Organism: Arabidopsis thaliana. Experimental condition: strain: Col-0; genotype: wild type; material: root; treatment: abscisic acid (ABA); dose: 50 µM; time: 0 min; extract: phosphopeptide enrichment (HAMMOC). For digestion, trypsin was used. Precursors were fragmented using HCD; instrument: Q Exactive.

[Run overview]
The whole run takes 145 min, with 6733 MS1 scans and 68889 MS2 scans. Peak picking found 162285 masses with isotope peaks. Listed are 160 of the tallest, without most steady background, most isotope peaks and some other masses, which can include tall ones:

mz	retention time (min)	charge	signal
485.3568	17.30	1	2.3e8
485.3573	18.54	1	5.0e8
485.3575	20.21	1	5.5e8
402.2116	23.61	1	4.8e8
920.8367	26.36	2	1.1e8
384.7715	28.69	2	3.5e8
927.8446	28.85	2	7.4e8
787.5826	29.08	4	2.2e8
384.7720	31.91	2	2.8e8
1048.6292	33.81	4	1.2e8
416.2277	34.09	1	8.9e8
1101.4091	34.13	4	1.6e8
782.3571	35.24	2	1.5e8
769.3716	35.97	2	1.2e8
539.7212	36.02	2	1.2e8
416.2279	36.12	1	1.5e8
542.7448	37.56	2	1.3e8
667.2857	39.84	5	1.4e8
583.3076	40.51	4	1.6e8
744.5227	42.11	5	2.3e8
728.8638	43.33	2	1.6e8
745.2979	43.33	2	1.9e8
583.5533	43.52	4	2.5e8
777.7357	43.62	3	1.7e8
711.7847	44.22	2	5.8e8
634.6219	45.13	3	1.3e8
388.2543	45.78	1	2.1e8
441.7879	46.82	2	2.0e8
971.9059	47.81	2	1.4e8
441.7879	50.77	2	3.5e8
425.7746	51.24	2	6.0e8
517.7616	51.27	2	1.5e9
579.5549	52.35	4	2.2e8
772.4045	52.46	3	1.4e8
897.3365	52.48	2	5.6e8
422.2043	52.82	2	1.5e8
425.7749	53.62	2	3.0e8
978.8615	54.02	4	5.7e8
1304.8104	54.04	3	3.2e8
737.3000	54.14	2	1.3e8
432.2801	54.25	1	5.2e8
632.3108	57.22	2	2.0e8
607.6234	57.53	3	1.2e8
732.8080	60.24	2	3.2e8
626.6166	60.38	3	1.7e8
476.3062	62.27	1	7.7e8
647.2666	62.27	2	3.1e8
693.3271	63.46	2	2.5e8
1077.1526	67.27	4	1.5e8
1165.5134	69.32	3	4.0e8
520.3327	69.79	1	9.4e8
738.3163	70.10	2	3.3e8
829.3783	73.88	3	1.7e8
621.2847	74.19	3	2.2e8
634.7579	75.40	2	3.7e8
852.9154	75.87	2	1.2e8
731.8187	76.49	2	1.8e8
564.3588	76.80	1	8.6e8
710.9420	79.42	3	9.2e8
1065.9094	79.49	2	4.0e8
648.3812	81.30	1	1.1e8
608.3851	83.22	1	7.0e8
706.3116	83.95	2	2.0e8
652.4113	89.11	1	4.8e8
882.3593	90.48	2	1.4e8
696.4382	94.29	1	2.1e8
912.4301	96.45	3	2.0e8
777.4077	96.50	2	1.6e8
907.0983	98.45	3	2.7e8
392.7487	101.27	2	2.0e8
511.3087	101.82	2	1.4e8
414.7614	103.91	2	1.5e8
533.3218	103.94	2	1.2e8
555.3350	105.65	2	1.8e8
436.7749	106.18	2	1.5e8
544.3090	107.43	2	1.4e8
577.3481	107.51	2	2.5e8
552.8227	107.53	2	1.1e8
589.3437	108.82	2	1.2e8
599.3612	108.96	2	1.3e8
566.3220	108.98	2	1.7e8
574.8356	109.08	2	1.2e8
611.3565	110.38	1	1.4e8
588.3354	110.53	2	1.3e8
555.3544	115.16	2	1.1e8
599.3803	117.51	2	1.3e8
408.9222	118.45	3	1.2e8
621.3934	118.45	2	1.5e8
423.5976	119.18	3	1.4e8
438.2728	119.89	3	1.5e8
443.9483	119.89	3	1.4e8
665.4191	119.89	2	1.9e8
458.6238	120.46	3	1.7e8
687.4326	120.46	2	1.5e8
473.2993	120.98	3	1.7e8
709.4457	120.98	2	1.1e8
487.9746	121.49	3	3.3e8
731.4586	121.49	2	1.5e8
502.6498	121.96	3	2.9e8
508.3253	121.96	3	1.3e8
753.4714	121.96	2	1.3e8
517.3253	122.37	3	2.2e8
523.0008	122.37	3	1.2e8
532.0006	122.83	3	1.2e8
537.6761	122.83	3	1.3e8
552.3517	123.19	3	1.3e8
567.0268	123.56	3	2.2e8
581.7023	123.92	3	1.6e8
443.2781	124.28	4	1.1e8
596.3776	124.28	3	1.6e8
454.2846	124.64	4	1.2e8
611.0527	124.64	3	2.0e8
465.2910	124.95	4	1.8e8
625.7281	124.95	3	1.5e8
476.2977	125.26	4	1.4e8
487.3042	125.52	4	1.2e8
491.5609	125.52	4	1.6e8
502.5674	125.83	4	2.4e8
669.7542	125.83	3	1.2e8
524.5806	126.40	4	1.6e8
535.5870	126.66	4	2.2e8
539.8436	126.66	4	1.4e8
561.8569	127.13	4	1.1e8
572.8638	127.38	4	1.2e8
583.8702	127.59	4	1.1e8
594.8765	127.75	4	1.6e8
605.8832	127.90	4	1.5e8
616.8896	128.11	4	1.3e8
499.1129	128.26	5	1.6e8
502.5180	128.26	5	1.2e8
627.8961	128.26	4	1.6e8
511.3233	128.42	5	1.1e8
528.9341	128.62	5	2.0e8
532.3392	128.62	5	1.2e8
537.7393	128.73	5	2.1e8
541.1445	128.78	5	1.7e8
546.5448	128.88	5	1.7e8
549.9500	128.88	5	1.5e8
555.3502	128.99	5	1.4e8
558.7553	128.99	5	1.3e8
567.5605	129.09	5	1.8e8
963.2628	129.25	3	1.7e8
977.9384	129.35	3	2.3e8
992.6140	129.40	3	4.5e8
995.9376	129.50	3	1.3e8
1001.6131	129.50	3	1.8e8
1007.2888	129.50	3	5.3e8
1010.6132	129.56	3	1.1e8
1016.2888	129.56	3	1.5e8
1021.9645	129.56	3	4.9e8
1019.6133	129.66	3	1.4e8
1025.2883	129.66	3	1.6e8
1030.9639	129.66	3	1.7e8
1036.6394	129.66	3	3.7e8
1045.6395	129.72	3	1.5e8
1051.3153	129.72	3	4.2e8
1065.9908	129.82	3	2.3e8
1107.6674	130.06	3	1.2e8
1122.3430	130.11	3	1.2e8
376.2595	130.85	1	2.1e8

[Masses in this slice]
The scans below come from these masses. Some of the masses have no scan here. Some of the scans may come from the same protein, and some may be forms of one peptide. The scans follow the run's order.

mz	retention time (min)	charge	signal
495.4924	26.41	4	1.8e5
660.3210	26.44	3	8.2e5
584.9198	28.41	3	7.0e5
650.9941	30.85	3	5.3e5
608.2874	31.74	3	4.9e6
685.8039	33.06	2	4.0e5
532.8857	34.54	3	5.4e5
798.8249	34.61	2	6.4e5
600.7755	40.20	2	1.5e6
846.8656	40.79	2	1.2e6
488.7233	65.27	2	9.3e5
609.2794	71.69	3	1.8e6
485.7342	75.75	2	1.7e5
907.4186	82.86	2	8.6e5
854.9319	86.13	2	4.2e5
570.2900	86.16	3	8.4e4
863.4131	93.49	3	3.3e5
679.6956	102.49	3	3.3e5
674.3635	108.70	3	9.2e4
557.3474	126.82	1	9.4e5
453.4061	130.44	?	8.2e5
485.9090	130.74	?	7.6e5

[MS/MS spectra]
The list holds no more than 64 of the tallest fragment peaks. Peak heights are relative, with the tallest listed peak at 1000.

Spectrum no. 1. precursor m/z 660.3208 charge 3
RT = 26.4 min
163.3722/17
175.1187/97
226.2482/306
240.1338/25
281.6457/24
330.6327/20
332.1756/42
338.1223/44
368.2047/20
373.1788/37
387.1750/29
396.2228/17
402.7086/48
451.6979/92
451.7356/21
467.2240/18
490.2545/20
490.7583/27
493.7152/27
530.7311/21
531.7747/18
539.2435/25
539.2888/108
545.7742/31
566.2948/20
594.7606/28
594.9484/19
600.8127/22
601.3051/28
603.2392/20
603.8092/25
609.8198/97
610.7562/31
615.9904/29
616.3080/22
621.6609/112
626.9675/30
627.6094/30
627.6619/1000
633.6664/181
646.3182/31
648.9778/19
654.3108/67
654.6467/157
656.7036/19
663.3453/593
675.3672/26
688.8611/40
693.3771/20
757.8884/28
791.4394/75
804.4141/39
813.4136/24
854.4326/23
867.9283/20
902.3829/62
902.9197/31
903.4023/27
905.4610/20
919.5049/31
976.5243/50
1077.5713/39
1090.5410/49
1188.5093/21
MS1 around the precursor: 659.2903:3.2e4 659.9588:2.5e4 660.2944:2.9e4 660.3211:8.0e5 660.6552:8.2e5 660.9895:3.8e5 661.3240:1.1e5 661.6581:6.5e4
Top hit: RT(+79.97)QHGLETGQKPVYER
Estimated confidence: firm
Protein: ATPase 7, plasma membrane-type (AHA7, Q9LY32)
Peak identities: y1 = 175.1187 | b5-H3PO4++ = 281.6457 | b5++ = 330.6327 | y5++ = 332.1756 | b2 = 338.1223 | b3-H3PO4 = 368.2047 | b6++ = 387.1750 | y6++ = 396.2228 | b7-H3PO4++ = 402.7086 | b7++ = 451.6979 | y7-NH3++ = 451.7356 | y3 = 467.2240 | b9++ = 530.7311 | y9++ = 539.2888 | b10-H3PO4++ = 545.7742 | y4 = 566.2948 | b10++ = 594.7606 | b4 = 603.2392 | y10++ = 603.8092 | b11-H3PO4++ = 609.8198 | precursor-H3PO4+++ = 627.6619 | y5-NH3 = 646.3182 | precursor-H2O+++ = 654.3108 | precursor-NH3+++ = 654.6467 | y5 = 663.3453 | b6-H3PO4 = 675.3672 | y12++ = 688.8611 | y6 = 791.4394 | b7-H3PO4 = 804.4141 | b7 = 902.3829 | b15++ = 902.9197 | y15-NH3++ = 903.4023 | b8-H3PO4 = 905.4610 | y7 = 919.5049 | y8 = 976.5243 | y9 = 1077.5713 | b10-H3PO4 = 1090.5410 | b10 = 1188.5093

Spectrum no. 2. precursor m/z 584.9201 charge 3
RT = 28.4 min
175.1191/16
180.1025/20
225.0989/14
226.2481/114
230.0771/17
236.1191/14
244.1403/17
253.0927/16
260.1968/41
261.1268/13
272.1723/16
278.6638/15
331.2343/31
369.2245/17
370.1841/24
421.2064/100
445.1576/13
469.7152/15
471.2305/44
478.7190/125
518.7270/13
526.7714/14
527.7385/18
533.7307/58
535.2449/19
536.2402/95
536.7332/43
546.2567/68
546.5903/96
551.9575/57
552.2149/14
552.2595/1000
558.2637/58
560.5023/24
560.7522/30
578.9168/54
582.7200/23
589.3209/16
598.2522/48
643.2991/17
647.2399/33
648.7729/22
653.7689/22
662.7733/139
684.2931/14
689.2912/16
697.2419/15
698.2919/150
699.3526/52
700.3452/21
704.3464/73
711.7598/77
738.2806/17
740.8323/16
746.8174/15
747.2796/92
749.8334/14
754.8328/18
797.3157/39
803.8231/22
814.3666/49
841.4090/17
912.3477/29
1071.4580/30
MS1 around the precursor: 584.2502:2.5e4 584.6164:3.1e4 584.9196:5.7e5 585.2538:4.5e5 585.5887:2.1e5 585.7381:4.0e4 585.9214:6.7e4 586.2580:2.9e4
Top hit: RSGS(+79.97)TIDDHDEEALK
Estimated confidence: good
Other contenders: RS(+79.97)GSTIDDHDEEALK (speculative)
Protein: ABC transporter G family member 29 (ABCG29, Q94A18)
Peak identities, taking the likeliest candidate: int(DH-CO) = 225.0989 | b5-H3PO4++ = 236.1191 | b2 = 244.1403 | int(DH) = 253.0927 | y2 = 260.1968 | y3 = 331.2343 | b4-H3PO4 = 370.1841 | y7++ = 421.2064 | int(DEEA) = 445.1576 | y8-H2O++ = 469.7152 | b5-H3PO4 = 471.2305 | y8++ = 478.7190 | b10-H3PO4++ = 533.7307 | precursor-H3PO4+++ = 552.2595 | precursor-H2O+++ = 578.9168 | b10++ = 582.7200 | y5 = 589.3209 | b11-H3PO4++ = 598.2522 | y11++ = 643.2991 | b11++ = 647.2399 | b12-H3PO4++ = 662.7733 | b13-H3PO4++ = 698.2919 | y6 = 704.3464 | b12++ = 711.7598 | b13-H2O++ = 738.2806 | b13++ = 747.2796 | y14-H3PO4++ = 749.8334 | b14-H3PO4++ = 754.8328 | b7 = 797.3157 | b14++ = 803.8231 | b8-H3PO4 = 814.3666 | y7 = 841.4090 | b8 = 912.3477 | y9 = 1071.4580

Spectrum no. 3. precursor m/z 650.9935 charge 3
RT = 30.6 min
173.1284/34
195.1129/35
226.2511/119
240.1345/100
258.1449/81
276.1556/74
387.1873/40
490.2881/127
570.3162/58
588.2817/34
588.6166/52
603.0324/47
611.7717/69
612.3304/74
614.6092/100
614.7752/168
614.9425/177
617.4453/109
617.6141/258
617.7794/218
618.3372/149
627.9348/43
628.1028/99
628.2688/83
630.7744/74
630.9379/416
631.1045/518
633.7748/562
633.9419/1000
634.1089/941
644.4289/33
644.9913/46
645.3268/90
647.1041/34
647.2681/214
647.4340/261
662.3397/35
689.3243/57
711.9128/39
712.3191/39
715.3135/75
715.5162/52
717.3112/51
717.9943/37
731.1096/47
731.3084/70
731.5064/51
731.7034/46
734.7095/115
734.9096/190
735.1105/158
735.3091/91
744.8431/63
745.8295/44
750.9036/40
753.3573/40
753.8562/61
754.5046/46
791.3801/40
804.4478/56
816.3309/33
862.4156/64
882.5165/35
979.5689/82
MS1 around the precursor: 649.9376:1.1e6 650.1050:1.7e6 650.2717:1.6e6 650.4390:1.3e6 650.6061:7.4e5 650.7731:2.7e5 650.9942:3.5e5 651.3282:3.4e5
Top hit: SGTGS(+79.97)SSSLKPPGQTRPVK
Estimated confidence: speculative
Other contenders: SGTGSS(+79.97)SSLKPPGQTRPVK (speculative); S(+79.97)GTGSSSSLKPPGQTRPVK (speculative); SGTGSSS(+79.97)SLKPPGQTRPVK (speculative)
Protein: Sulfate transporter 4.1, chloroplastic (SULTR4;1, Q9FY46), if the peptide is right
Peak identities, taking the likeliest candidate: y9++ = 490.2881 | precursor-H3PO4+++ = 618.3372 | precursor-H2O+++ = 644.9913 | precursor-NH3+++ = 645.3268 | y16-H3PO4++ = 804.4478 | y8 = 882.5165 | y9 = 979.5689

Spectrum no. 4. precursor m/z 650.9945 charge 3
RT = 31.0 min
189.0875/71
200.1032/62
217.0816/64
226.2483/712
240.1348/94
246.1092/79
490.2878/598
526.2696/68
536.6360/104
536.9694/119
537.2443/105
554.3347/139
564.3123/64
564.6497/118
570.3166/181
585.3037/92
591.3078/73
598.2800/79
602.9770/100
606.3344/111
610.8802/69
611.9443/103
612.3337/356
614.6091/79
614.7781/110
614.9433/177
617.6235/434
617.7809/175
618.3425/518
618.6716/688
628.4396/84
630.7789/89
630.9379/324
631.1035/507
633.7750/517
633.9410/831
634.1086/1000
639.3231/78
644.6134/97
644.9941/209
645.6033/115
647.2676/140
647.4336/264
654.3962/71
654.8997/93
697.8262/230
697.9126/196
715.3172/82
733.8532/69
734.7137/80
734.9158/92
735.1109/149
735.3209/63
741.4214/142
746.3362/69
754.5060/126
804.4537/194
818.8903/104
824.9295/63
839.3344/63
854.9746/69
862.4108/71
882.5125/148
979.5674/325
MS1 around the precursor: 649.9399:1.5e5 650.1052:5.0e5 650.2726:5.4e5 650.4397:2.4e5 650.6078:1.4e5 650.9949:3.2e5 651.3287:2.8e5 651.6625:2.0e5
Top hit: SGTGS(+79.97)SSSLKPPGQTRPVK
Estimated confidence: good
Other contenders: SGTGSS(+79.97)SSLKPPGQTRPVK (speculative)
Protein: Sulfate transporter 4.1, chloroplastic (SULTR4;1, Q9FY46)
Peak identities, taking the likeliest candidate: b3 = 246.1092 | y9++ = 490.2878 | y10++ = 554.3347 | y17+++ = 602.9770 | y11++ = 610.8802 | precursor-H3PO4+++ = 618.3425 | precursor-H3PO4+++ 13C = 618.6716 | precursor-H2O+++ = 644.9941 | y12++ = 654.3962 | y12++ 13C = 654.8997 | y13++ = 697.9126 | y14++ = 741.4214 | b9-H3PO4 = 746.3362 | y16-H3PO4++ = 804.4537 | y15++ = 824.9295 | y17-H3PO4++ = 854.9746 | y8 = 882.5125 | y9 = 979.5674

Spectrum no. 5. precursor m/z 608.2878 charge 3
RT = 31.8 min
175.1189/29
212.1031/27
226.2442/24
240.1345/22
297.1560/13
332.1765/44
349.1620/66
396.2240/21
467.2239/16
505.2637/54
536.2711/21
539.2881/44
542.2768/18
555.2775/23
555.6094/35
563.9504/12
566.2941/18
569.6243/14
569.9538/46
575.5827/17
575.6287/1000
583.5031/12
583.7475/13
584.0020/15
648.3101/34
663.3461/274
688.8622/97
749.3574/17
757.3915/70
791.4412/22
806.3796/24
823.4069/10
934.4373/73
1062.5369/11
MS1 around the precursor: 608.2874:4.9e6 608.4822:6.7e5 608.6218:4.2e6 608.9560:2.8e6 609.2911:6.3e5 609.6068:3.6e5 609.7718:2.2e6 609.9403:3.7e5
Relative to scan 1, the neutral mass is about 156.10 Da lighter. The peaks in common include scan 1's y3, y4, y5, y5++, y6, y6++, y9++ and y12++.
Top hit: T(+79.97)QHGLETGQKPVYER
Estimated confidence: firm
Protein: ATPase 7, plasma membrane-type (AHA7, Q9LY32)
Peak identities: y1 = 175.1189 | b2-H3PO4 = 212.1031 | y5++ = 332.1765 | b3-H3PO4 = 349.1620 | y6++ = 396.2240 | y3 = 467.2239 | y13+++ = 505.2637 | y9++ = 539.2881 | y4 = 566.2941 | precursor-H3PO4+++ = 575.6287 | b6-H3PO4 = 648.3101 | y5 = 663.3461 | y12++ = 688.8622 | b7-H3PO4 = 749.3574 | y13++ = 757.3915 | y6 = 791.4412 | b8-H3PO4 = 806.3796 | b9-H3PO4 = 934.4373 | b10-H3PO4 = 1062.5369

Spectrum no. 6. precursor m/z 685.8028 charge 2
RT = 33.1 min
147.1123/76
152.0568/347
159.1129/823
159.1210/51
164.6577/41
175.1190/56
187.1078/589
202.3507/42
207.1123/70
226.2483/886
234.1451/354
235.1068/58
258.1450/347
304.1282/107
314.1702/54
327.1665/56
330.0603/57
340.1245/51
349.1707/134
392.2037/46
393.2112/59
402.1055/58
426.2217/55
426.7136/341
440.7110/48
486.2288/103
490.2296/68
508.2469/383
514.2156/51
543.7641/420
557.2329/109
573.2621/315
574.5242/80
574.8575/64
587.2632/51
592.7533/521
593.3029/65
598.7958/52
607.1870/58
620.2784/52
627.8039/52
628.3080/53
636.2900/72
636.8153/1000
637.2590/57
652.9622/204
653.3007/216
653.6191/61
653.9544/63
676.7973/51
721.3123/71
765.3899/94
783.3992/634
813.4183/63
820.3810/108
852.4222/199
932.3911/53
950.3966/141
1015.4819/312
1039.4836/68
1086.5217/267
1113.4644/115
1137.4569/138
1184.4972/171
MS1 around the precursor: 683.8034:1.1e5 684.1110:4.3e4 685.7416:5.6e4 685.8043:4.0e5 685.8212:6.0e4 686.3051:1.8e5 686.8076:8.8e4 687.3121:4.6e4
Top hit: SVAYS(+79.97)PISHDSK
Estimated confidence: firm
Protein: hypothetical protein (AT9943_LOCUS3545, A0A7G2DZS1)
Peak identities: y1 = 147.1123 | a2 = 159.1129 | b2 = 187.1078 | int(AY-CO) = 207.1123 | y2 = 234.1451 | int(AY) = 235.1068 | b3 = 258.1450 | int(SHD) = 340.1245 | y3 = 349.1707 | y7++ = 392.2037 | int(AYS(+79.97)) = 402.1055 | y8-H3PO4++ = 426.7136 | y4 = 486.2288 | b5-H3PO4 = 490.2296 | y9-H3PO4++ = 508.2469 | y10-H3PO4++ = 543.7641 | y9++ = 557.2329 | y5 = 573.2621 | y10++ = 592.7533 | y11-H3PO4++ = 593.3029 | precursor-H3PO4++ = 636.8153 | precursor-H2O++ = 676.7973 | y7-H2O = 765.3899 | y7 = 783.3992 | y8-H3PO4 = 852.4222 | y8-H2O = 932.3911 | y8 = 950.3966 | y9-H3PO4 = 1015.4819 | b10-H3PO4 = 1039.4836 | y10-H3PO4 = 1086.5217 | y9 = 1113.4644 | b10 = 1137.4569 | y10 = 1184.4972

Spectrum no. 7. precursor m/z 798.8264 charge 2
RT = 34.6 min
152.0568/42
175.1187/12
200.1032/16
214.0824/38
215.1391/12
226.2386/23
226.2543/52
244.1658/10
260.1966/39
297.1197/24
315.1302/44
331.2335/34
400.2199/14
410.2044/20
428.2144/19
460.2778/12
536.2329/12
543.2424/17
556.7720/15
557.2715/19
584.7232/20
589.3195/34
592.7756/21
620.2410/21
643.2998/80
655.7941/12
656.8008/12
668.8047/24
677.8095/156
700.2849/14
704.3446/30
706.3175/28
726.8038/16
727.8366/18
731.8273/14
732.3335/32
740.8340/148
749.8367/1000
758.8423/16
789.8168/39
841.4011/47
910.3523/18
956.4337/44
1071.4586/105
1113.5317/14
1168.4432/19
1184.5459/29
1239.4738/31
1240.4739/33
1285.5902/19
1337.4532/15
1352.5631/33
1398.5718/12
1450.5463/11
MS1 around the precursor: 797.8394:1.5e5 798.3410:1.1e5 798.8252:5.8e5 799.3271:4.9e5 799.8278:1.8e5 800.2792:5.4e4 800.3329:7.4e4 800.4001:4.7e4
Compared with scan 2, this peptide measures about 156.10 Da lighter. Recurring here: scan 2's y2, y3, y5, y6, y7, y9 and y11++.
Top hit: SGS(+79.97)TIDDHDEEALK
Estimated confidence: firm
Protein: ABC transporter G family member 29 (ABCG29, Q94A18)
Peak identities: b3-H3PO4 = 214.0824 | int(TI) = 215.1391 | y2 = 260.1966 | b4-H3PO4 = 315.1302 | y3 = 331.2335 | b5-H3PO4 = 428.2144 | y4 = 460.2778 | y9++ = 536.2329 | b6-H3PO4 = 543.2424 | b11-H3PO4++ = 584.7232 | y5 = 589.3195 | y10++ = 592.7756 | b12-H3PO4++ = 620.2410 | y11++ = 643.2998 | y12-H3PO4++ = 677.8095 | y6 = 704.3446 | y13-H3PO4++ = 706.3175 | y12++ = 726.8038 | precursor-H3PO4++ = 749.8367 | precursor-H2O++ = 789.8168 | y7 = 841.4011 | b9-H3PO4 = 910.3523 | y8 = 956.4337 | y9 = 1071.4586 | b11-H3PO4 = 1168.4432 | y10 = 1184.5459 | b12-H3PO4 = 1239.4738 | b12-H3PO4 13C = 1240.4739 | y11 = 1285.5902 | b12 = 1337.4532 | b13-H3PO4 = 1352.5631 | b13 = 1450.5463

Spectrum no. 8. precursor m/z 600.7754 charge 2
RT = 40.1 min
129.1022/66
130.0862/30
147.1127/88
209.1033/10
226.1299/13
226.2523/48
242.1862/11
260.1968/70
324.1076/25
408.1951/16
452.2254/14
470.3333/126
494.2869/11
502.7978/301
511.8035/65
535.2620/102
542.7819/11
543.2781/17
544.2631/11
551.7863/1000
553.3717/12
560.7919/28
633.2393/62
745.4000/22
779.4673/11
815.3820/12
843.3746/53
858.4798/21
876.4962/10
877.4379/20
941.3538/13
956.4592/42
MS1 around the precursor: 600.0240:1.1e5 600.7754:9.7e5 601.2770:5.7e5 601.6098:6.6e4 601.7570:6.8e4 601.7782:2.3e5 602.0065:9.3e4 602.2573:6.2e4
Top hit: S(+79.97)RPET(+79.97)PLLK
Estimated confidence: firm
Protein: hypothetical protein (AT9943_LOCUS3545, A0A7G2DZS1)
Peak identities: y1-H2O = 129.1022 | y1-NH3 = 130.0862 | y1 = 147.1127 | b2-H3PO4 = 226.1299 | y2-H2O = 242.1862 | y2 = 260.1968 | b2 = 324.1076 | b4-H3PO4 = 452.2254 | y4 = 470.3333 | precursor-H3PO4++ = 551.7863 | y5-H3PO4 = 553.3717 | b5-H3PO4 = 633.2393 | y7-H3PO4 = 779.4673 | b7-H3PO4 = 843.3746 | y7 = 877.4379 | b7 = 941.3538 | b8-H3PO4 = 956.4592

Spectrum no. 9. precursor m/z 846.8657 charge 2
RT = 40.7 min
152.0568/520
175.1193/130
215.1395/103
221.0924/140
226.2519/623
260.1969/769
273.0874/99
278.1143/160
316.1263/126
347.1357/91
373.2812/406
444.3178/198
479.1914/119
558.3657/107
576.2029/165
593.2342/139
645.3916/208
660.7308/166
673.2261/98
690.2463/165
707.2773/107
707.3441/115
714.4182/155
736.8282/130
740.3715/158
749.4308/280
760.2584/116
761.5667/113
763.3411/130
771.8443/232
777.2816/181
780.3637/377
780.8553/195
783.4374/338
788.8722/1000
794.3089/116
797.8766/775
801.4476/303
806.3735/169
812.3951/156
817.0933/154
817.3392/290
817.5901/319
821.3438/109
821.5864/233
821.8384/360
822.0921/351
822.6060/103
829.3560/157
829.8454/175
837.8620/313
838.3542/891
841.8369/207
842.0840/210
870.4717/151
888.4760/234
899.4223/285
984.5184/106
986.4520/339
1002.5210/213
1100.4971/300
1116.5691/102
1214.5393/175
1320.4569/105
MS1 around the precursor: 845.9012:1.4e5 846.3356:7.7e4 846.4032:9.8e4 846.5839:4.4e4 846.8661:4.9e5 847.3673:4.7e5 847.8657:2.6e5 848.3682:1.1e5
Top hit: YGGSNNNSSS(+79.97)SNALLK
Estimated confidence: fair
Other contenders: YGGSNNNSSSS(+79.97)NALLK (speculative)
Protein: Sulfate transporter 4.1, chloroplastic (SULTR4;1, Q9FY46)
Peak identities, taking the likeliest candidate: b2 = 221.0924 | y2 = 260.1969 | b3 = 278.1143 | int(SNN) = 316.1263 | b4-H2O = 347.1357 | y3 = 373.2812 | y4 = 444.3178 | b5 = 479.1914 | y5 = 558.3657 | b6-NH3 = 576.2029 | b6 = 593.2342 | y6 = 645.3916 | b7-NH3 = 690.2463 | b7 = 707.2773 | y7-H3PO4 = 714.4182 | y14++ = 736.8282 | b8-NH3 = 777.2816 | b8 = 794.3089 | precursor-H3PO4++ = 797.8766 | y8-H3PO4 = 801.4476 | y7 = 812.3951 | precursor-H2O++ = 837.8620 | precursor-NH3++ = 838.3542 | y9-H3PO4 = 888.4760 | y8 = 899.4223 | y9 = 986.4520 | y10-H3PO4 = 1002.5210 | y10 = 1100.4971 | y11-H3PO4 = 1116.5691 | y11 = 1214.5393 | b13 = 1320.4569

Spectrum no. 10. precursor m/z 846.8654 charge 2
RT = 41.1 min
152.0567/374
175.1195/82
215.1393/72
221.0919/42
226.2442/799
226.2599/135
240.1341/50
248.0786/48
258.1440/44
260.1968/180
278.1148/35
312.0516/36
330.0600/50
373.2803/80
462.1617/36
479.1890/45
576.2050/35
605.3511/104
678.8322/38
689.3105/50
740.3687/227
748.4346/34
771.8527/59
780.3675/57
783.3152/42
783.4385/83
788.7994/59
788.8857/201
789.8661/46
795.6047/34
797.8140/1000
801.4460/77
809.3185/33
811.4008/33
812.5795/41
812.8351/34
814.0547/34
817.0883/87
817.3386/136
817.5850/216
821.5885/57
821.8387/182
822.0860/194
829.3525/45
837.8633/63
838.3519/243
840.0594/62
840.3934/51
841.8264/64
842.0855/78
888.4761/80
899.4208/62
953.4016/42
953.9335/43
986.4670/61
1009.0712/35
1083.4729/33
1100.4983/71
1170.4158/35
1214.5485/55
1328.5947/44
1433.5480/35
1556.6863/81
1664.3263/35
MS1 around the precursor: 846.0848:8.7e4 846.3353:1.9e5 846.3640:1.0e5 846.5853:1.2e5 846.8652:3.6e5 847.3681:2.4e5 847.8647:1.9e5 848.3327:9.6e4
Top hit: YGGSNNNSSSS(+79.97)NALLK
Estimated confidence: tentative
Other contenders: YGGSNNNSSS(+79.97)SNALLK (speculative); YGGSNNNSS(+79.97)SSNALLK (speculative)
Protein: Sulfate transporter 4.1, chloroplastic (SULTR4;1, Q9FY46)
Peak identities, taking the likeliest candidate: b2 = 221.0919 | y2 = 260.1968 | b3 = 278.1148 | y3 = 373.2803 | b5-NH3 = 462.1617 | b5 = 479.1890 | b6-NH3 = 576.2050 | y8-H3PO4 = 801.4460 | precursor-H2O++ = 837.8633 | precursor-NH3++ = 838.3519 | y9-H3PO4 = 888.4761 | y8 = 899.4208 | y9 = 986.4670 | y10-NH3 = 1083.4729 | y10 = 1100.4983 | y11 = 1214.5485 | y12 = 1328.5947 | b14 = 1433.5480

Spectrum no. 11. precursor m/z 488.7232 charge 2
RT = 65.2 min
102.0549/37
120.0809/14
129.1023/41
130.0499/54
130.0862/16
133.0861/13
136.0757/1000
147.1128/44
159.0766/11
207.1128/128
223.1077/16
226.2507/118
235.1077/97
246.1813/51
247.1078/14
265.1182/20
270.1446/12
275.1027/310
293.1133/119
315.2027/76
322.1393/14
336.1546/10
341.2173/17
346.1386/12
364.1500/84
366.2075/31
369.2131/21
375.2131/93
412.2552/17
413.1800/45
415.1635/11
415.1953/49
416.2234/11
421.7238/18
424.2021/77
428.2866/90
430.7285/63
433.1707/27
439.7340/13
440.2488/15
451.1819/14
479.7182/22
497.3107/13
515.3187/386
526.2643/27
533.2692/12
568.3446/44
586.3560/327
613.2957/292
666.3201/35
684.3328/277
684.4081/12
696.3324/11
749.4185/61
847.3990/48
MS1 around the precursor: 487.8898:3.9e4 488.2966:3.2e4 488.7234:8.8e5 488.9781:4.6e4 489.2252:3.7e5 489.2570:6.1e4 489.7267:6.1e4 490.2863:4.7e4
Top hit: (+42.01)-SYASLS(+79.97)VK
Estimated confidence: firm
Protein: Sulfate transporter 4.1, chloroplastic (SULTR4;1, Q9FY46)
Peak identities: a1 = 102.0549 | y1-H2O = 129.1023 | b1 = 130.0499 | y1-NH3 = 130.0862 | Imm-Y = 136.0757 | y1 = 147.1128 | int(AS) = 159.0766 | int(YA-CO) = 207.1128 | int(YA) = 235.1077 | y2 = 246.1813 | a2 = 265.1182 | b2-H2O = 275.1027 | b2 = 293.1133 | y3-H3PO4 = 315.2027 | int(YAS) = 322.1393 | a3 = 336.1546 | b3-H2O = 346.1386 | b3 = 364.1500 | y7-H3PO4++ = 375.2131 | y3 = 413.1800 | y7-H2O++ = 415.1953 | y7++ = 424.2021 | y4-H3PO4 = 428.2866 | b4-H2O = 433.1707 | precursor-H3PO4++ = 439.7340 | b4 = 451.1819 | precursor-H2O++ = 479.7182 | y5-H3PO4 = 515.3187 | y4 = 526.2643 | y6-H3PO4 = 586.3560 | y5 = 613.2957 | y6-H2O = 666.3201 | y6 = 684.3328 | y7-H3PO4 = 749.4185 | y7 = 847.3990

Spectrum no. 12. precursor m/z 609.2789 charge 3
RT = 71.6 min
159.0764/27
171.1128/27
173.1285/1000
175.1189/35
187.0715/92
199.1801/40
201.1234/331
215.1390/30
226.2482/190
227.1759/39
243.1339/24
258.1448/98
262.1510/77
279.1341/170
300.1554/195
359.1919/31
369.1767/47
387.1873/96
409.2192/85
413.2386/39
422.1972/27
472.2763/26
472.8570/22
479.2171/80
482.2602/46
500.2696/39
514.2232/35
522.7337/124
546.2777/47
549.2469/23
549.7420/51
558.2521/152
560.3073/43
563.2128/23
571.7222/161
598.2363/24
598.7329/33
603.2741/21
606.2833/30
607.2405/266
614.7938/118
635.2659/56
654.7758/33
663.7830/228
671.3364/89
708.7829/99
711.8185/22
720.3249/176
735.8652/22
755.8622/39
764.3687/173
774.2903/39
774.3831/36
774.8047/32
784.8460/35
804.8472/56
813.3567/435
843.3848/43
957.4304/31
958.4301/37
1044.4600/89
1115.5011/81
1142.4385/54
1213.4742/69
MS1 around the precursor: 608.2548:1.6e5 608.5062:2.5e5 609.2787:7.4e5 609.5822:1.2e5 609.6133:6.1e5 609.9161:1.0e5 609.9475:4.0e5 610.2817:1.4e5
Top hit: SLGELLASNS(+79.97)NNHFSR
Estimated confidence: firm
Protein: ABC transporter G family member 29 (ABCG29, Q94A18)
Peak identities: int(AS) = 159.0764 | int(LG) = 171.1128 | a2 = 173.1285 | y1 = 175.1189 | int(GE) = 187.0715 | int(LL-CO) = 199.1801 | b2 = 201.1234 | int(EL-CO) = 215.1390 | int(LL) = 227.1759 | int(EL) = 243.1339 | b3 = 258.1448 | y2 = 262.1510 | int(LGE) = 300.1554 | a4 = 359.1919 | b4-H2O = 369.1767 | b4 = 387.1873 | y3 = 409.2192 | int(LGEL) = 413.2386 | y7-H3PO4++ = 422.1972 | a5 = 472.2763 | y8-H3PO4++ = 479.2171 | b5-H2O = 482.2602 | b5 = 500.2696 | y9-H3PO4++ = 522.7337 | y4 = 546.2777 | y10-H3PO4++ = 558.2521 | y9-NH3++ = 563.2128 | y9++ = 571.7222 | y10-H2O++ = 598.2363 | y10-NH3++ = 598.7329 | precursor-H2O+++ = 603.2741 | y10++ = 607.2405 | y11-H3PO4++ = 614.7938 | y11-H2O++ = 654.7758 | y11++ = 663.7830 | y12-H3PO4++ = 671.3364 | y12-NH3++ = 711.8185 | y12++ = 720.3249 | y14-H3PO4++ = 764.3687 | y13++ = 784.8460 | y14-NH3++ = 804.8472 | y14++ = 813.3567 | y7-H3PO4 = 843.3848 | y8-H3PO4 = 957.4304 | y8-H3PO4 13C = 958.4301 | y9-H3PO4 = 1044.4600 | y10-H3PO4 = 1115.5011 | y9 = 1142.4385 | y10 = 1213.4742

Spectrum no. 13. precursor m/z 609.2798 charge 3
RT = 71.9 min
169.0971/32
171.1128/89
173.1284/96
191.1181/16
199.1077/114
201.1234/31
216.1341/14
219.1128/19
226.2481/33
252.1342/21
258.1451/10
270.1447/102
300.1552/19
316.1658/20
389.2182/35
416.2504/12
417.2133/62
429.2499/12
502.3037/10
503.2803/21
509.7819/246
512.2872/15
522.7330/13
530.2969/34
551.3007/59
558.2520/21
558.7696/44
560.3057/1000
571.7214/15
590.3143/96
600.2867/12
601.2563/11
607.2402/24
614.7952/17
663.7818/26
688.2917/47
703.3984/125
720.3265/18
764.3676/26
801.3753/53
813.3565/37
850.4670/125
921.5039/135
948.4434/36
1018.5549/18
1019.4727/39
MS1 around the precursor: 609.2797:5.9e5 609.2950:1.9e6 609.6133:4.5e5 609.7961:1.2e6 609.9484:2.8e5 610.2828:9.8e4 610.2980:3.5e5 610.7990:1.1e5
Top hit: SLGELLASNSNNHFS(+79.97)R
Estimated confidence: tentative
Other contenders: SLGELLAS(+79.97)NSNNHFSR (speculative); SLGELLASNS(+79.97)NNHFSR (speculative)
Protein: ABC transporter G family member 29 (ABCG29, Q94A18)
Peak identities, taking the likeliest candidate: a2 = 173.1284 | b2 = 201.1234 | b3 = 258.1451 | y9-H3PO4++ = 522.7330 | y10-H3PO4++ = 558.2520 | y9++ = 571.7214 | y10++ = 607.2402 | y11-H3PO4++ = 614.7952 | y11++ = 663.7818 | y12++ = 720.3265 | y14-H3PO4++ = 764.3676 | y14++ = 813.3565

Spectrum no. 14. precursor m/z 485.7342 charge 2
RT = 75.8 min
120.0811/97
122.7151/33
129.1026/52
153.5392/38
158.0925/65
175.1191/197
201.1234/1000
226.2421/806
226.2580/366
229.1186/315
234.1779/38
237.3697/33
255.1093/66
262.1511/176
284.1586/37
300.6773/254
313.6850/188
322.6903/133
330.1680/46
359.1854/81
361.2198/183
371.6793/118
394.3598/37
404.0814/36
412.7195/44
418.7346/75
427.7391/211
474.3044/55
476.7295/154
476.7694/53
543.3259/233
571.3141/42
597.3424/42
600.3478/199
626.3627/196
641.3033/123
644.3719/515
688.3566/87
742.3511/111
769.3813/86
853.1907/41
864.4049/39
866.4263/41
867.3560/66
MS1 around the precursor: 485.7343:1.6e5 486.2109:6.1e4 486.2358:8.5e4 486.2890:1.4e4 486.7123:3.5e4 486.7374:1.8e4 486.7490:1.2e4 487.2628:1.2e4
Top hit: DLTS(+79.97)LVSR
Estimated confidence: firm
Protein: Sulfate transporter 4.1, chloroplastic (SULTR4;1, Q9FY46)
Peak identities: y1-NH3 = 158.0925 | y1 = 175.1191 | a2 = 201.1234 | b2 = 229.1186 | y2 = 262.1511 | y6-H3PO4++ = 322.6903 | b3 = 330.1680 | y3 = 361.2198 | y6++ = 371.6793 | y4 = 474.3044 | precursor-H2O++ = 476.7295 | y5-H3PO4 = 543.3259 | y5 = 641.3033 | y6-H3PO4 = 644.3719 | y6 = 742.3511

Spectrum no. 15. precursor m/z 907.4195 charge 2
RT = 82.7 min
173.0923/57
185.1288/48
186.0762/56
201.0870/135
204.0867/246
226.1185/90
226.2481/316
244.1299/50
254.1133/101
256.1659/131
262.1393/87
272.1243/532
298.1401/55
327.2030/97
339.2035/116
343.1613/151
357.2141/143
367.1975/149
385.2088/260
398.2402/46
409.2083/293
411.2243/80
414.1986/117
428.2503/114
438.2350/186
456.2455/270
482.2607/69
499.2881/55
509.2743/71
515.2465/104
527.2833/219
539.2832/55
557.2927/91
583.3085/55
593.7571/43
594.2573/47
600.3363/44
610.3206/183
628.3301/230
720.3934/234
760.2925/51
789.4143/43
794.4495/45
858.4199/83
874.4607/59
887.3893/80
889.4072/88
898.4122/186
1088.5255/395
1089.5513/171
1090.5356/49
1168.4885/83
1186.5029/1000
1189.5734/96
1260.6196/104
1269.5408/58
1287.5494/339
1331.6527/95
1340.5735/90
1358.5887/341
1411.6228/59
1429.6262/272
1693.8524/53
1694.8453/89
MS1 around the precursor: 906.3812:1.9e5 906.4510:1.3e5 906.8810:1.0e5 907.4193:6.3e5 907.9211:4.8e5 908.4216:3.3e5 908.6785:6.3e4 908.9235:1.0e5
Top hit: EAALAATPSDS(+79.97)PTIFDK
Estimated confidence: firm
Protein: Adenylylsulfatase HINT1 (HINT1, Q8GUN2)
Peak identities: a2 = 173.0923 | int(AL) = 185.1288 | b2 = 201.0870 | a3 = 244.1299 | b3-H2O = 254.1133 | int(AAL) = 256.1659 | y2 = 262.1393 | b3 = 272.1243 | int(AALA) = 327.2030 | a4 = 357.2141 | b4-H2O = 367.1975 | b4 = 385.2088 | y3 = 409.2083 | a5 = 428.2503 | b5-H2O = 438.2350 | b5 = 456.2455 | a6 = 499.2881 | b6-H2O = 509.2743 | b6 = 527.2833 | y10++ = 593.7571 | y10++ 13C = 594.2573 | a7 = 600.3363 | b7-H2O = 610.3206 | b7 = 628.3301 | y6 = 720.3934 | y7-H3PO4 = 789.4143 | y7 = 887.3893 | precursor-H2O++ = 898.4122 | y10-H3PO4 = 1088.5255 | y10-H2O = 1168.4885 | y10 = 1186.5029 | y11-H3PO4 = 1189.5734 | y12-H3PO4 = 1260.6196 | y11-H2O = 1269.5408 | y11 = 1287.5494 | y13-H3PO4 = 1331.6527 | y12-H2O = 1340.5735 | y12 = 1358.5887 | y13-H2O = 1411.6228 | y13 = 1429.6262

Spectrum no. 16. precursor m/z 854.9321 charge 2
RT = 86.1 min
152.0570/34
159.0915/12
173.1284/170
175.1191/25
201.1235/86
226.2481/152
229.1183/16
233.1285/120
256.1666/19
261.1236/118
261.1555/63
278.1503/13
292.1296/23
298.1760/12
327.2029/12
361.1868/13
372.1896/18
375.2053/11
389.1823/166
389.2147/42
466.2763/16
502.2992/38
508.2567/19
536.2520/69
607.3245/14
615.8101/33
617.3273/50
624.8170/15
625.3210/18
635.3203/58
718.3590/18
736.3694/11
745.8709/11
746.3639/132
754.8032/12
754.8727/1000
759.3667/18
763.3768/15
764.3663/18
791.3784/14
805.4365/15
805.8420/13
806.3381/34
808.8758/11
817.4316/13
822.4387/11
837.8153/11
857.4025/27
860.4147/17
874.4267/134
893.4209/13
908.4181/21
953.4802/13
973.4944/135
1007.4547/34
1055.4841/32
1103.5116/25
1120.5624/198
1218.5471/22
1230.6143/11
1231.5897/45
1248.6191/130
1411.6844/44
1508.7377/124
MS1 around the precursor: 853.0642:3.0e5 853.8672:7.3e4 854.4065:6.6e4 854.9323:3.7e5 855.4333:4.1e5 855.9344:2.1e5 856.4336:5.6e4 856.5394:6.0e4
Top hit: SIPYQFVQEDLQNK
Estimated confidence: firm
Protein: Glutathione S-transferase U9 (GSTU9, Q9FUT0)
Peak identities: a2 = 173.1284 | b2 = 201.1235 | int(DL) = 229.1183 | int(PY-CO) = 233.1285 | int(PY) = 261.1236 | y2 = 261.1555 | int(YQ) = 292.1296 | b3 = 298.1760 | y3-NH3 = 372.1896 | int(QFV) = 375.2053 | int(PYQ) = 389.1823 | y3 = 389.2147 | y4 = 502.2992 | int(PYQF) = 536.2520 | y10-H2O++ = 615.8101 | y5 = 617.3273 | y10++ = 624.8170 | y10++ 13C = 625.3210 | int(PYQFV) = 635.3203 | b6-H2O = 718.3590 | b6 = 736.3694 | y12-H2O++ = 745.8709 | y6 = 746.3639 | y12++ = 754.8727 | int(PYQFVQ) = 763.3768 | b7-H2O = 817.4316 | y7-NH3 = 857.4025 | y7 = 874.4267 | y8 = 973.4944 | y9 = 1120.5624 | y10-H2O = 1230.6143 | y10-NH3 = 1231.5897 | y10 = 1248.6191 | y11 = 1411.6844 | y12 = 1508.7377

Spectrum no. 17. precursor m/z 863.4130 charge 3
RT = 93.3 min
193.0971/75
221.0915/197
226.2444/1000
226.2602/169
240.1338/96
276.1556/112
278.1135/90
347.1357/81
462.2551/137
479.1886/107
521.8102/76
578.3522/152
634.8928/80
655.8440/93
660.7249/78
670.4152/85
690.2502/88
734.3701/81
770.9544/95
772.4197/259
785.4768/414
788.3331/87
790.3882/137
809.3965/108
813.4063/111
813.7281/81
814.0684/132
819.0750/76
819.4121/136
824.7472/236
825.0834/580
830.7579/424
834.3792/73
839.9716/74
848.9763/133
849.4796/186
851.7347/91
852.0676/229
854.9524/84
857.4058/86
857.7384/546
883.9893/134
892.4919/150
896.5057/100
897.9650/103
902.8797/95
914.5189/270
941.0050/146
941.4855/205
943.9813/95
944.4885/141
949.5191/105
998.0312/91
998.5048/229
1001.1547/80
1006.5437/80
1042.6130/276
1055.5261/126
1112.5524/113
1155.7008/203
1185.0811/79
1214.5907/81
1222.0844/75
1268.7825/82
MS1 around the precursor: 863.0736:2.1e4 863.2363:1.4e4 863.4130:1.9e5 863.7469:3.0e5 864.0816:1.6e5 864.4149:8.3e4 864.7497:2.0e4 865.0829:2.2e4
Top hit: YGGSNNNSS(+79.97)SSNALLKEPLLSVEK
Estimated confidence: tentative
Other contenders: YGGSNNNSSS(+79.97)SNALLKEPLLSVEK (speculative); YGGSNNNSSSS(+79.97)NALLKEPLLSVEK (speculative)
Protein: Sulfate transporter 4.1, chloroplastic (SULTR4;1, Q9FY46)
Peak identities, taking the likeliest candidate: a2 = 193.0971 | b2 = 221.0915 | y2 = 276.1556 | b3 = 278.1135 | b4-H2O = 347.1357 | y4 = 462.2551 | b5 = 479.1886 | y9++ = 521.8102 | y10++ = 578.3522 | y11++ = 634.8928 | y12++ = 670.4152 | b7-NH3 = 690.2502 | y14++ = 770.9544 | y7 = 785.4768 | precursor-H3PO4+++ = 830.7579 | y16-H3PO4++ = 848.9763 | y16-H3PO4++ 13C = 849.4796 | precursor-H2O+++ = 857.4058 | precursor-NH3+++ = 857.7384 | y17-H3PO4++ = 892.4919 | y8-H2O = 896.5057 | y16++ = 897.9650 | y8 = 914.5189 | y17++ = 941.4855 | y18-H3PO4++ = 949.5191 | y18++ = 998.5048 | y19-H3PO4++ = 1006.5437 | y9 = 1042.6130 | y19++ = 1055.5261 | y20++ = 1112.5524 | y10 = 1155.7008 | y11 = 1268.7825

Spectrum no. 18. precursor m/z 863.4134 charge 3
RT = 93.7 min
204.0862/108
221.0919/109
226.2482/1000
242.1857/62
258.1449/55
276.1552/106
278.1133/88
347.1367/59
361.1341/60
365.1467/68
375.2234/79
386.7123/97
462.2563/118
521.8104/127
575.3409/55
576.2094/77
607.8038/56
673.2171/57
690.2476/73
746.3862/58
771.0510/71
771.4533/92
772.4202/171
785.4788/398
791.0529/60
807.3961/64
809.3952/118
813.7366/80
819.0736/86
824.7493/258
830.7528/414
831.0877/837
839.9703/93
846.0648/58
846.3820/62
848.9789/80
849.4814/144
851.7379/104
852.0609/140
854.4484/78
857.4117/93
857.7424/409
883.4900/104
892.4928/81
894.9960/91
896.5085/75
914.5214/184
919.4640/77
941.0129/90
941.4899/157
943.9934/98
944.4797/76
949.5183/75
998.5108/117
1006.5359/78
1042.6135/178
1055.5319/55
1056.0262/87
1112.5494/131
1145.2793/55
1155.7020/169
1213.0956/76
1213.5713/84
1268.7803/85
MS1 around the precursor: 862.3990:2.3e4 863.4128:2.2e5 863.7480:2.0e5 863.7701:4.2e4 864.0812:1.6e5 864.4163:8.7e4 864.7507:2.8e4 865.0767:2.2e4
Top hit: YGGSNNNSSS(+79.97)SNALLKEPLLSVEK
Estimated confidence: tentative
Other contenders: YGGSNNNSSSS(+79.97)NALLKEPLLSVEK (tentative); YGGSNNNSS(+79.97)SSNALLKEPLLSVEK (speculative)
Protein: Sulfate transporter 4.1, chloroplastic (SULTR4;1, Q9FY46)
Peak identities, taking the likeliest candidate: b2 = 221.0919 | int(LK) = 242.1857 | y2-H2O = 258.1449 | y2 = 276.1552 | b3 = 278.1133 | b4-H2O = 347.1367 | b4 = 365.1467 | y3 = 375.2234 | y4 = 462.2563 | y9++ = 521.8104 | y5 = 575.3409 | b6-NH3 = 576.2094 | b7-NH3 = 690.2476 | y21+++ = 771.0510 | y7 = 785.4788 | precursor-H3PO4+++ = 830.7528 | precursor-H3PO4+++ 13C = 831.0877 | y16-H3PO4++ = 848.9789 | y16-H3PO4++ 13C = 849.4814 | y15++ = 854.4484 | precursor-H2O+++ = 857.4117 | precursor-NH3+++ = 857.7424 | y17-H3PO4++ = 892.4928 | y8-H2O = 896.5085 | y8 = 914.5214 | y17++ = 941.4899 | y18-H3PO4++ = 949.5183 | y18++ = 998.5108 | y19-H3PO4++ = 1006.5359 | y9 = 1042.6135 | y19++ = 1055.5319 | y19++ 13C = 1056.0262 | y20++ = 1112.5494 | y10 = 1155.7020 | y23++ = 1213.0956 | y11 = 1268.7803

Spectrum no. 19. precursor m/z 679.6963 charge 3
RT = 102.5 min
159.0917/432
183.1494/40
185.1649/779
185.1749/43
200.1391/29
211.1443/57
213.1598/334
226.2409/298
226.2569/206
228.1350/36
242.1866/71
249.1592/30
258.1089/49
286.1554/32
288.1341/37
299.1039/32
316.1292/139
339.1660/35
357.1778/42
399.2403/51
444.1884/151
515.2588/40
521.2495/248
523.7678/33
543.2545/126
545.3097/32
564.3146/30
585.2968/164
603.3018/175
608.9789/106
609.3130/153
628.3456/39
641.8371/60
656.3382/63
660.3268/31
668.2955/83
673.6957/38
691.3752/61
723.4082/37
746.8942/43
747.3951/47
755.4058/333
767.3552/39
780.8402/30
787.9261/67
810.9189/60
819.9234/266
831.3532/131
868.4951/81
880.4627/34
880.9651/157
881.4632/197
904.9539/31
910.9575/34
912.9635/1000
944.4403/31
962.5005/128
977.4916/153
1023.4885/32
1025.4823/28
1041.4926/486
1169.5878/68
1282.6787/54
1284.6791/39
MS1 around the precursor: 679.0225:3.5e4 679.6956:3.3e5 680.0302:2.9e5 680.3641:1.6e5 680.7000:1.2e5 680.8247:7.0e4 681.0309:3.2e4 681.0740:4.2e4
Top hit: LVWEQVLKPLYGM(+15.99)TTDK
Estimated confidence: firm
Protein: Glutathione S-transferase F6 (GSTF6, P42760) (or a close relative)
Peak identities: Imm-W = 159.0917 | int(PL-CO) = 183.1494 | a2 = 185.1649 | int(QV-CO) = 200.1391 | int(PL) = 211.1443 | b2 = 213.1598 | int(QV) = 228.1350 | int(LK) = 242.1866 | int(EQ) = 258.1089 | int(VW) = 286.1554 | int(WE-CO) = 288.1341 | int(WE) = 316.1292 | int(EQV-H2O) = 339.1660 | int(EQV) = 357.1778 | b3 = 399.2403 | int(WEQ) = 444.1884 | y9++ = 521.2495 | int(VWEQ) = 543.2545 | y10++ = 585.2968 | y15+++ = 608.9789 | y15+++ 13C = 609.3130 | a5 = 628.3456 | y11++ = 641.8371 | b5 = 656.3382 | y6 = 668.2955 | precursor-H2O+++ = 673.6957 | y12++ = 691.3752 | y13-NH3++ = 746.8942 | y13-NH3++ 13C = 747.3951 | b6 = 755.4058 | y7-CH4SO = 767.3552 | y14-CH4SO++ = 787.9261 | y14-H2O++ = 810.9189 | y14++ = 819.9234 | y7 = 831.3532 | b7 = 868.4951 | y15-CH4SO++ = 880.9651 | y15-CH4SO++ 13C = 881.4632 | y15++ = 912.9635 | y8 = 944.4403 | y16++ = 962.5005 | y9-CH4SO = 977.4916 | y9-H2O = 1023.4885 | y9 = 1041.4926 | y10 = 1169.5878 | y11 = 1282.6787

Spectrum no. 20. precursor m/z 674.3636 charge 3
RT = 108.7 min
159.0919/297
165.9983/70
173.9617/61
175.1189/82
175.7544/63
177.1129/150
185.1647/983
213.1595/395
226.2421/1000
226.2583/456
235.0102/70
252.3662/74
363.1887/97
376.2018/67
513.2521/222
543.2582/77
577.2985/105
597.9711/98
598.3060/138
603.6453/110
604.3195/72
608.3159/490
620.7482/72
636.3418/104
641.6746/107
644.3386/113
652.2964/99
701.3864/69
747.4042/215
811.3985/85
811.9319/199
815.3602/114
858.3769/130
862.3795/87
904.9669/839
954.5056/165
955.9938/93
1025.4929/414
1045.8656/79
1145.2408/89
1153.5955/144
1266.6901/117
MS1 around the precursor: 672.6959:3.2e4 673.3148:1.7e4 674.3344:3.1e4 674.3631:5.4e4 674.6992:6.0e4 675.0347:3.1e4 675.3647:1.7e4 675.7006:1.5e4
Against scan 19, the neutral mass is about 16.00 Da lighter. Recurring here: that scan's b2. Moved by the same mass, divided by the ion's charge: scan 19's y6 to 652.2964, y7 to 815.3602, y9 to 1025.4929, y9++ to 513.2521, y10 to 1153.5955.
Top hit: LVWEQVLKPLYGMTTDK
Estimated confidence: firm
Protein: Glutathione S-transferase F6 (GSTF6, P42760) (or a close relative)
Peak identities: Imm-W = 159.0919 | a2 = 185.1647 | b2 = 213.1595 | y3 = 363.1887 | y9++ = 513.2521 | int(VWEQ) = 543.2582 | y10++ = 577.2985 | y15+++ = 603.6453 | y6 = 652.2964 | y13++ = 747.4042 | y14++ = 811.9319 | y7 = 815.3602 | y15++ = 904.9669 | y16++ = 954.5056 | y9 = 1025.4929 | y10 = 1153.5955 | y11 = 1266.6901

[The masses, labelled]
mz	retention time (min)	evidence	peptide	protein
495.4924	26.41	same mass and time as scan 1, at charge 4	RT(+79.97)QHGLETGQKPVYER	AHA7
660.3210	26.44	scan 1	RT(+79.97)QHGLETGQKPVYER	AHA7
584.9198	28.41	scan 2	RSGS(+79.97)TIDDHDEEALK (site uncertain)	ABCG29
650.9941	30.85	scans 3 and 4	SGTGS(+79.97)SSSLKPPGQTRPVK (site uncertain)	SULTR4;1
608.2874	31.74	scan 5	T(+79.97)QHGLETGQKPVYER	AHA7
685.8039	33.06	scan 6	SVAYS(+79.97)PISHDSK	hypothetical protein (A0A7G2DZS1)
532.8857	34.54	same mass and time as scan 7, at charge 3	SGS(+79.97)TIDDHDEEALK	ABCG29
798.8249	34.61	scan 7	SGS(+79.97)TIDDHDEEALK	ABCG29
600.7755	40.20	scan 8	S(+79.97)RPET(+79.97)PLLK	hypothetical protein (A0A7G2DZS1)
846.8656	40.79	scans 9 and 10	YGGSNNNSSS(+79.97)SNALLK (site uncertain)	SULTR4;1
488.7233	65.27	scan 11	(+42.01)-SYASLS(+79.97)VK	SULTR4;1
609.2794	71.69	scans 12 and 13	SLGELLASNS(+79.97)NNHFSR	ABCG29
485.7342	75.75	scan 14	DLTS(+79.97)LVSR	SULTR4;1
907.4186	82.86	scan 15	EAALAATPSDS(+79.97)PTIFDK	HINT1
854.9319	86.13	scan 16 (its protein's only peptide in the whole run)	SIPYQFVQEDLQNK	GSTU9 (rests on one peptide)
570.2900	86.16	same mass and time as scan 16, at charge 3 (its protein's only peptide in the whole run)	SIPYQFVQEDLQNK	GSTU9 (rests on one peptide)
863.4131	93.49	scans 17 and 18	YGGSNNNSS(+79.97)SSNALLKEPLLSVEK (site uncertain)	SULTR4;1
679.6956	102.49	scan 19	LVWEQVLKPLYGM(+15.99)TTDK	GSTF6 (or a close relative)
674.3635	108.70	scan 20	LVWEQVLKPLYGMTTDK	GSTF6 (or a close relative)
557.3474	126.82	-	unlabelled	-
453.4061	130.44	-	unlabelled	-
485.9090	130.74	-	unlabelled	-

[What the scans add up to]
- Scans 1 and 5: 2 peptides of ATPase 7, plasma membrane-type (AHA7, Q9LY32). These scans cover residues 893-908 of its 961 residues.
- Scans 2, 7, 12 and 13: 3 peptides of ABC transporter G family member 29 (ABCG29, Q94A18). These scans cover residues 11-41 of its 1416 residues.
- Scans 4, 9, 10, 11, 14, 17 and 18: 5 peptides of Sulfate transporter 4.1, chloroplastic (SULTR4;1, Q9FY46). These scans cover residues 2-36 and 662-685 of its 685 residues. Scan 3 may belong here too.
- Scans 6 and 8: 2 peptides of hypothetical protein (AT9943_LOCUS3545, A0A7G2DZS1). These scans cover residues 62-70 and 487-498 of its 732 residues.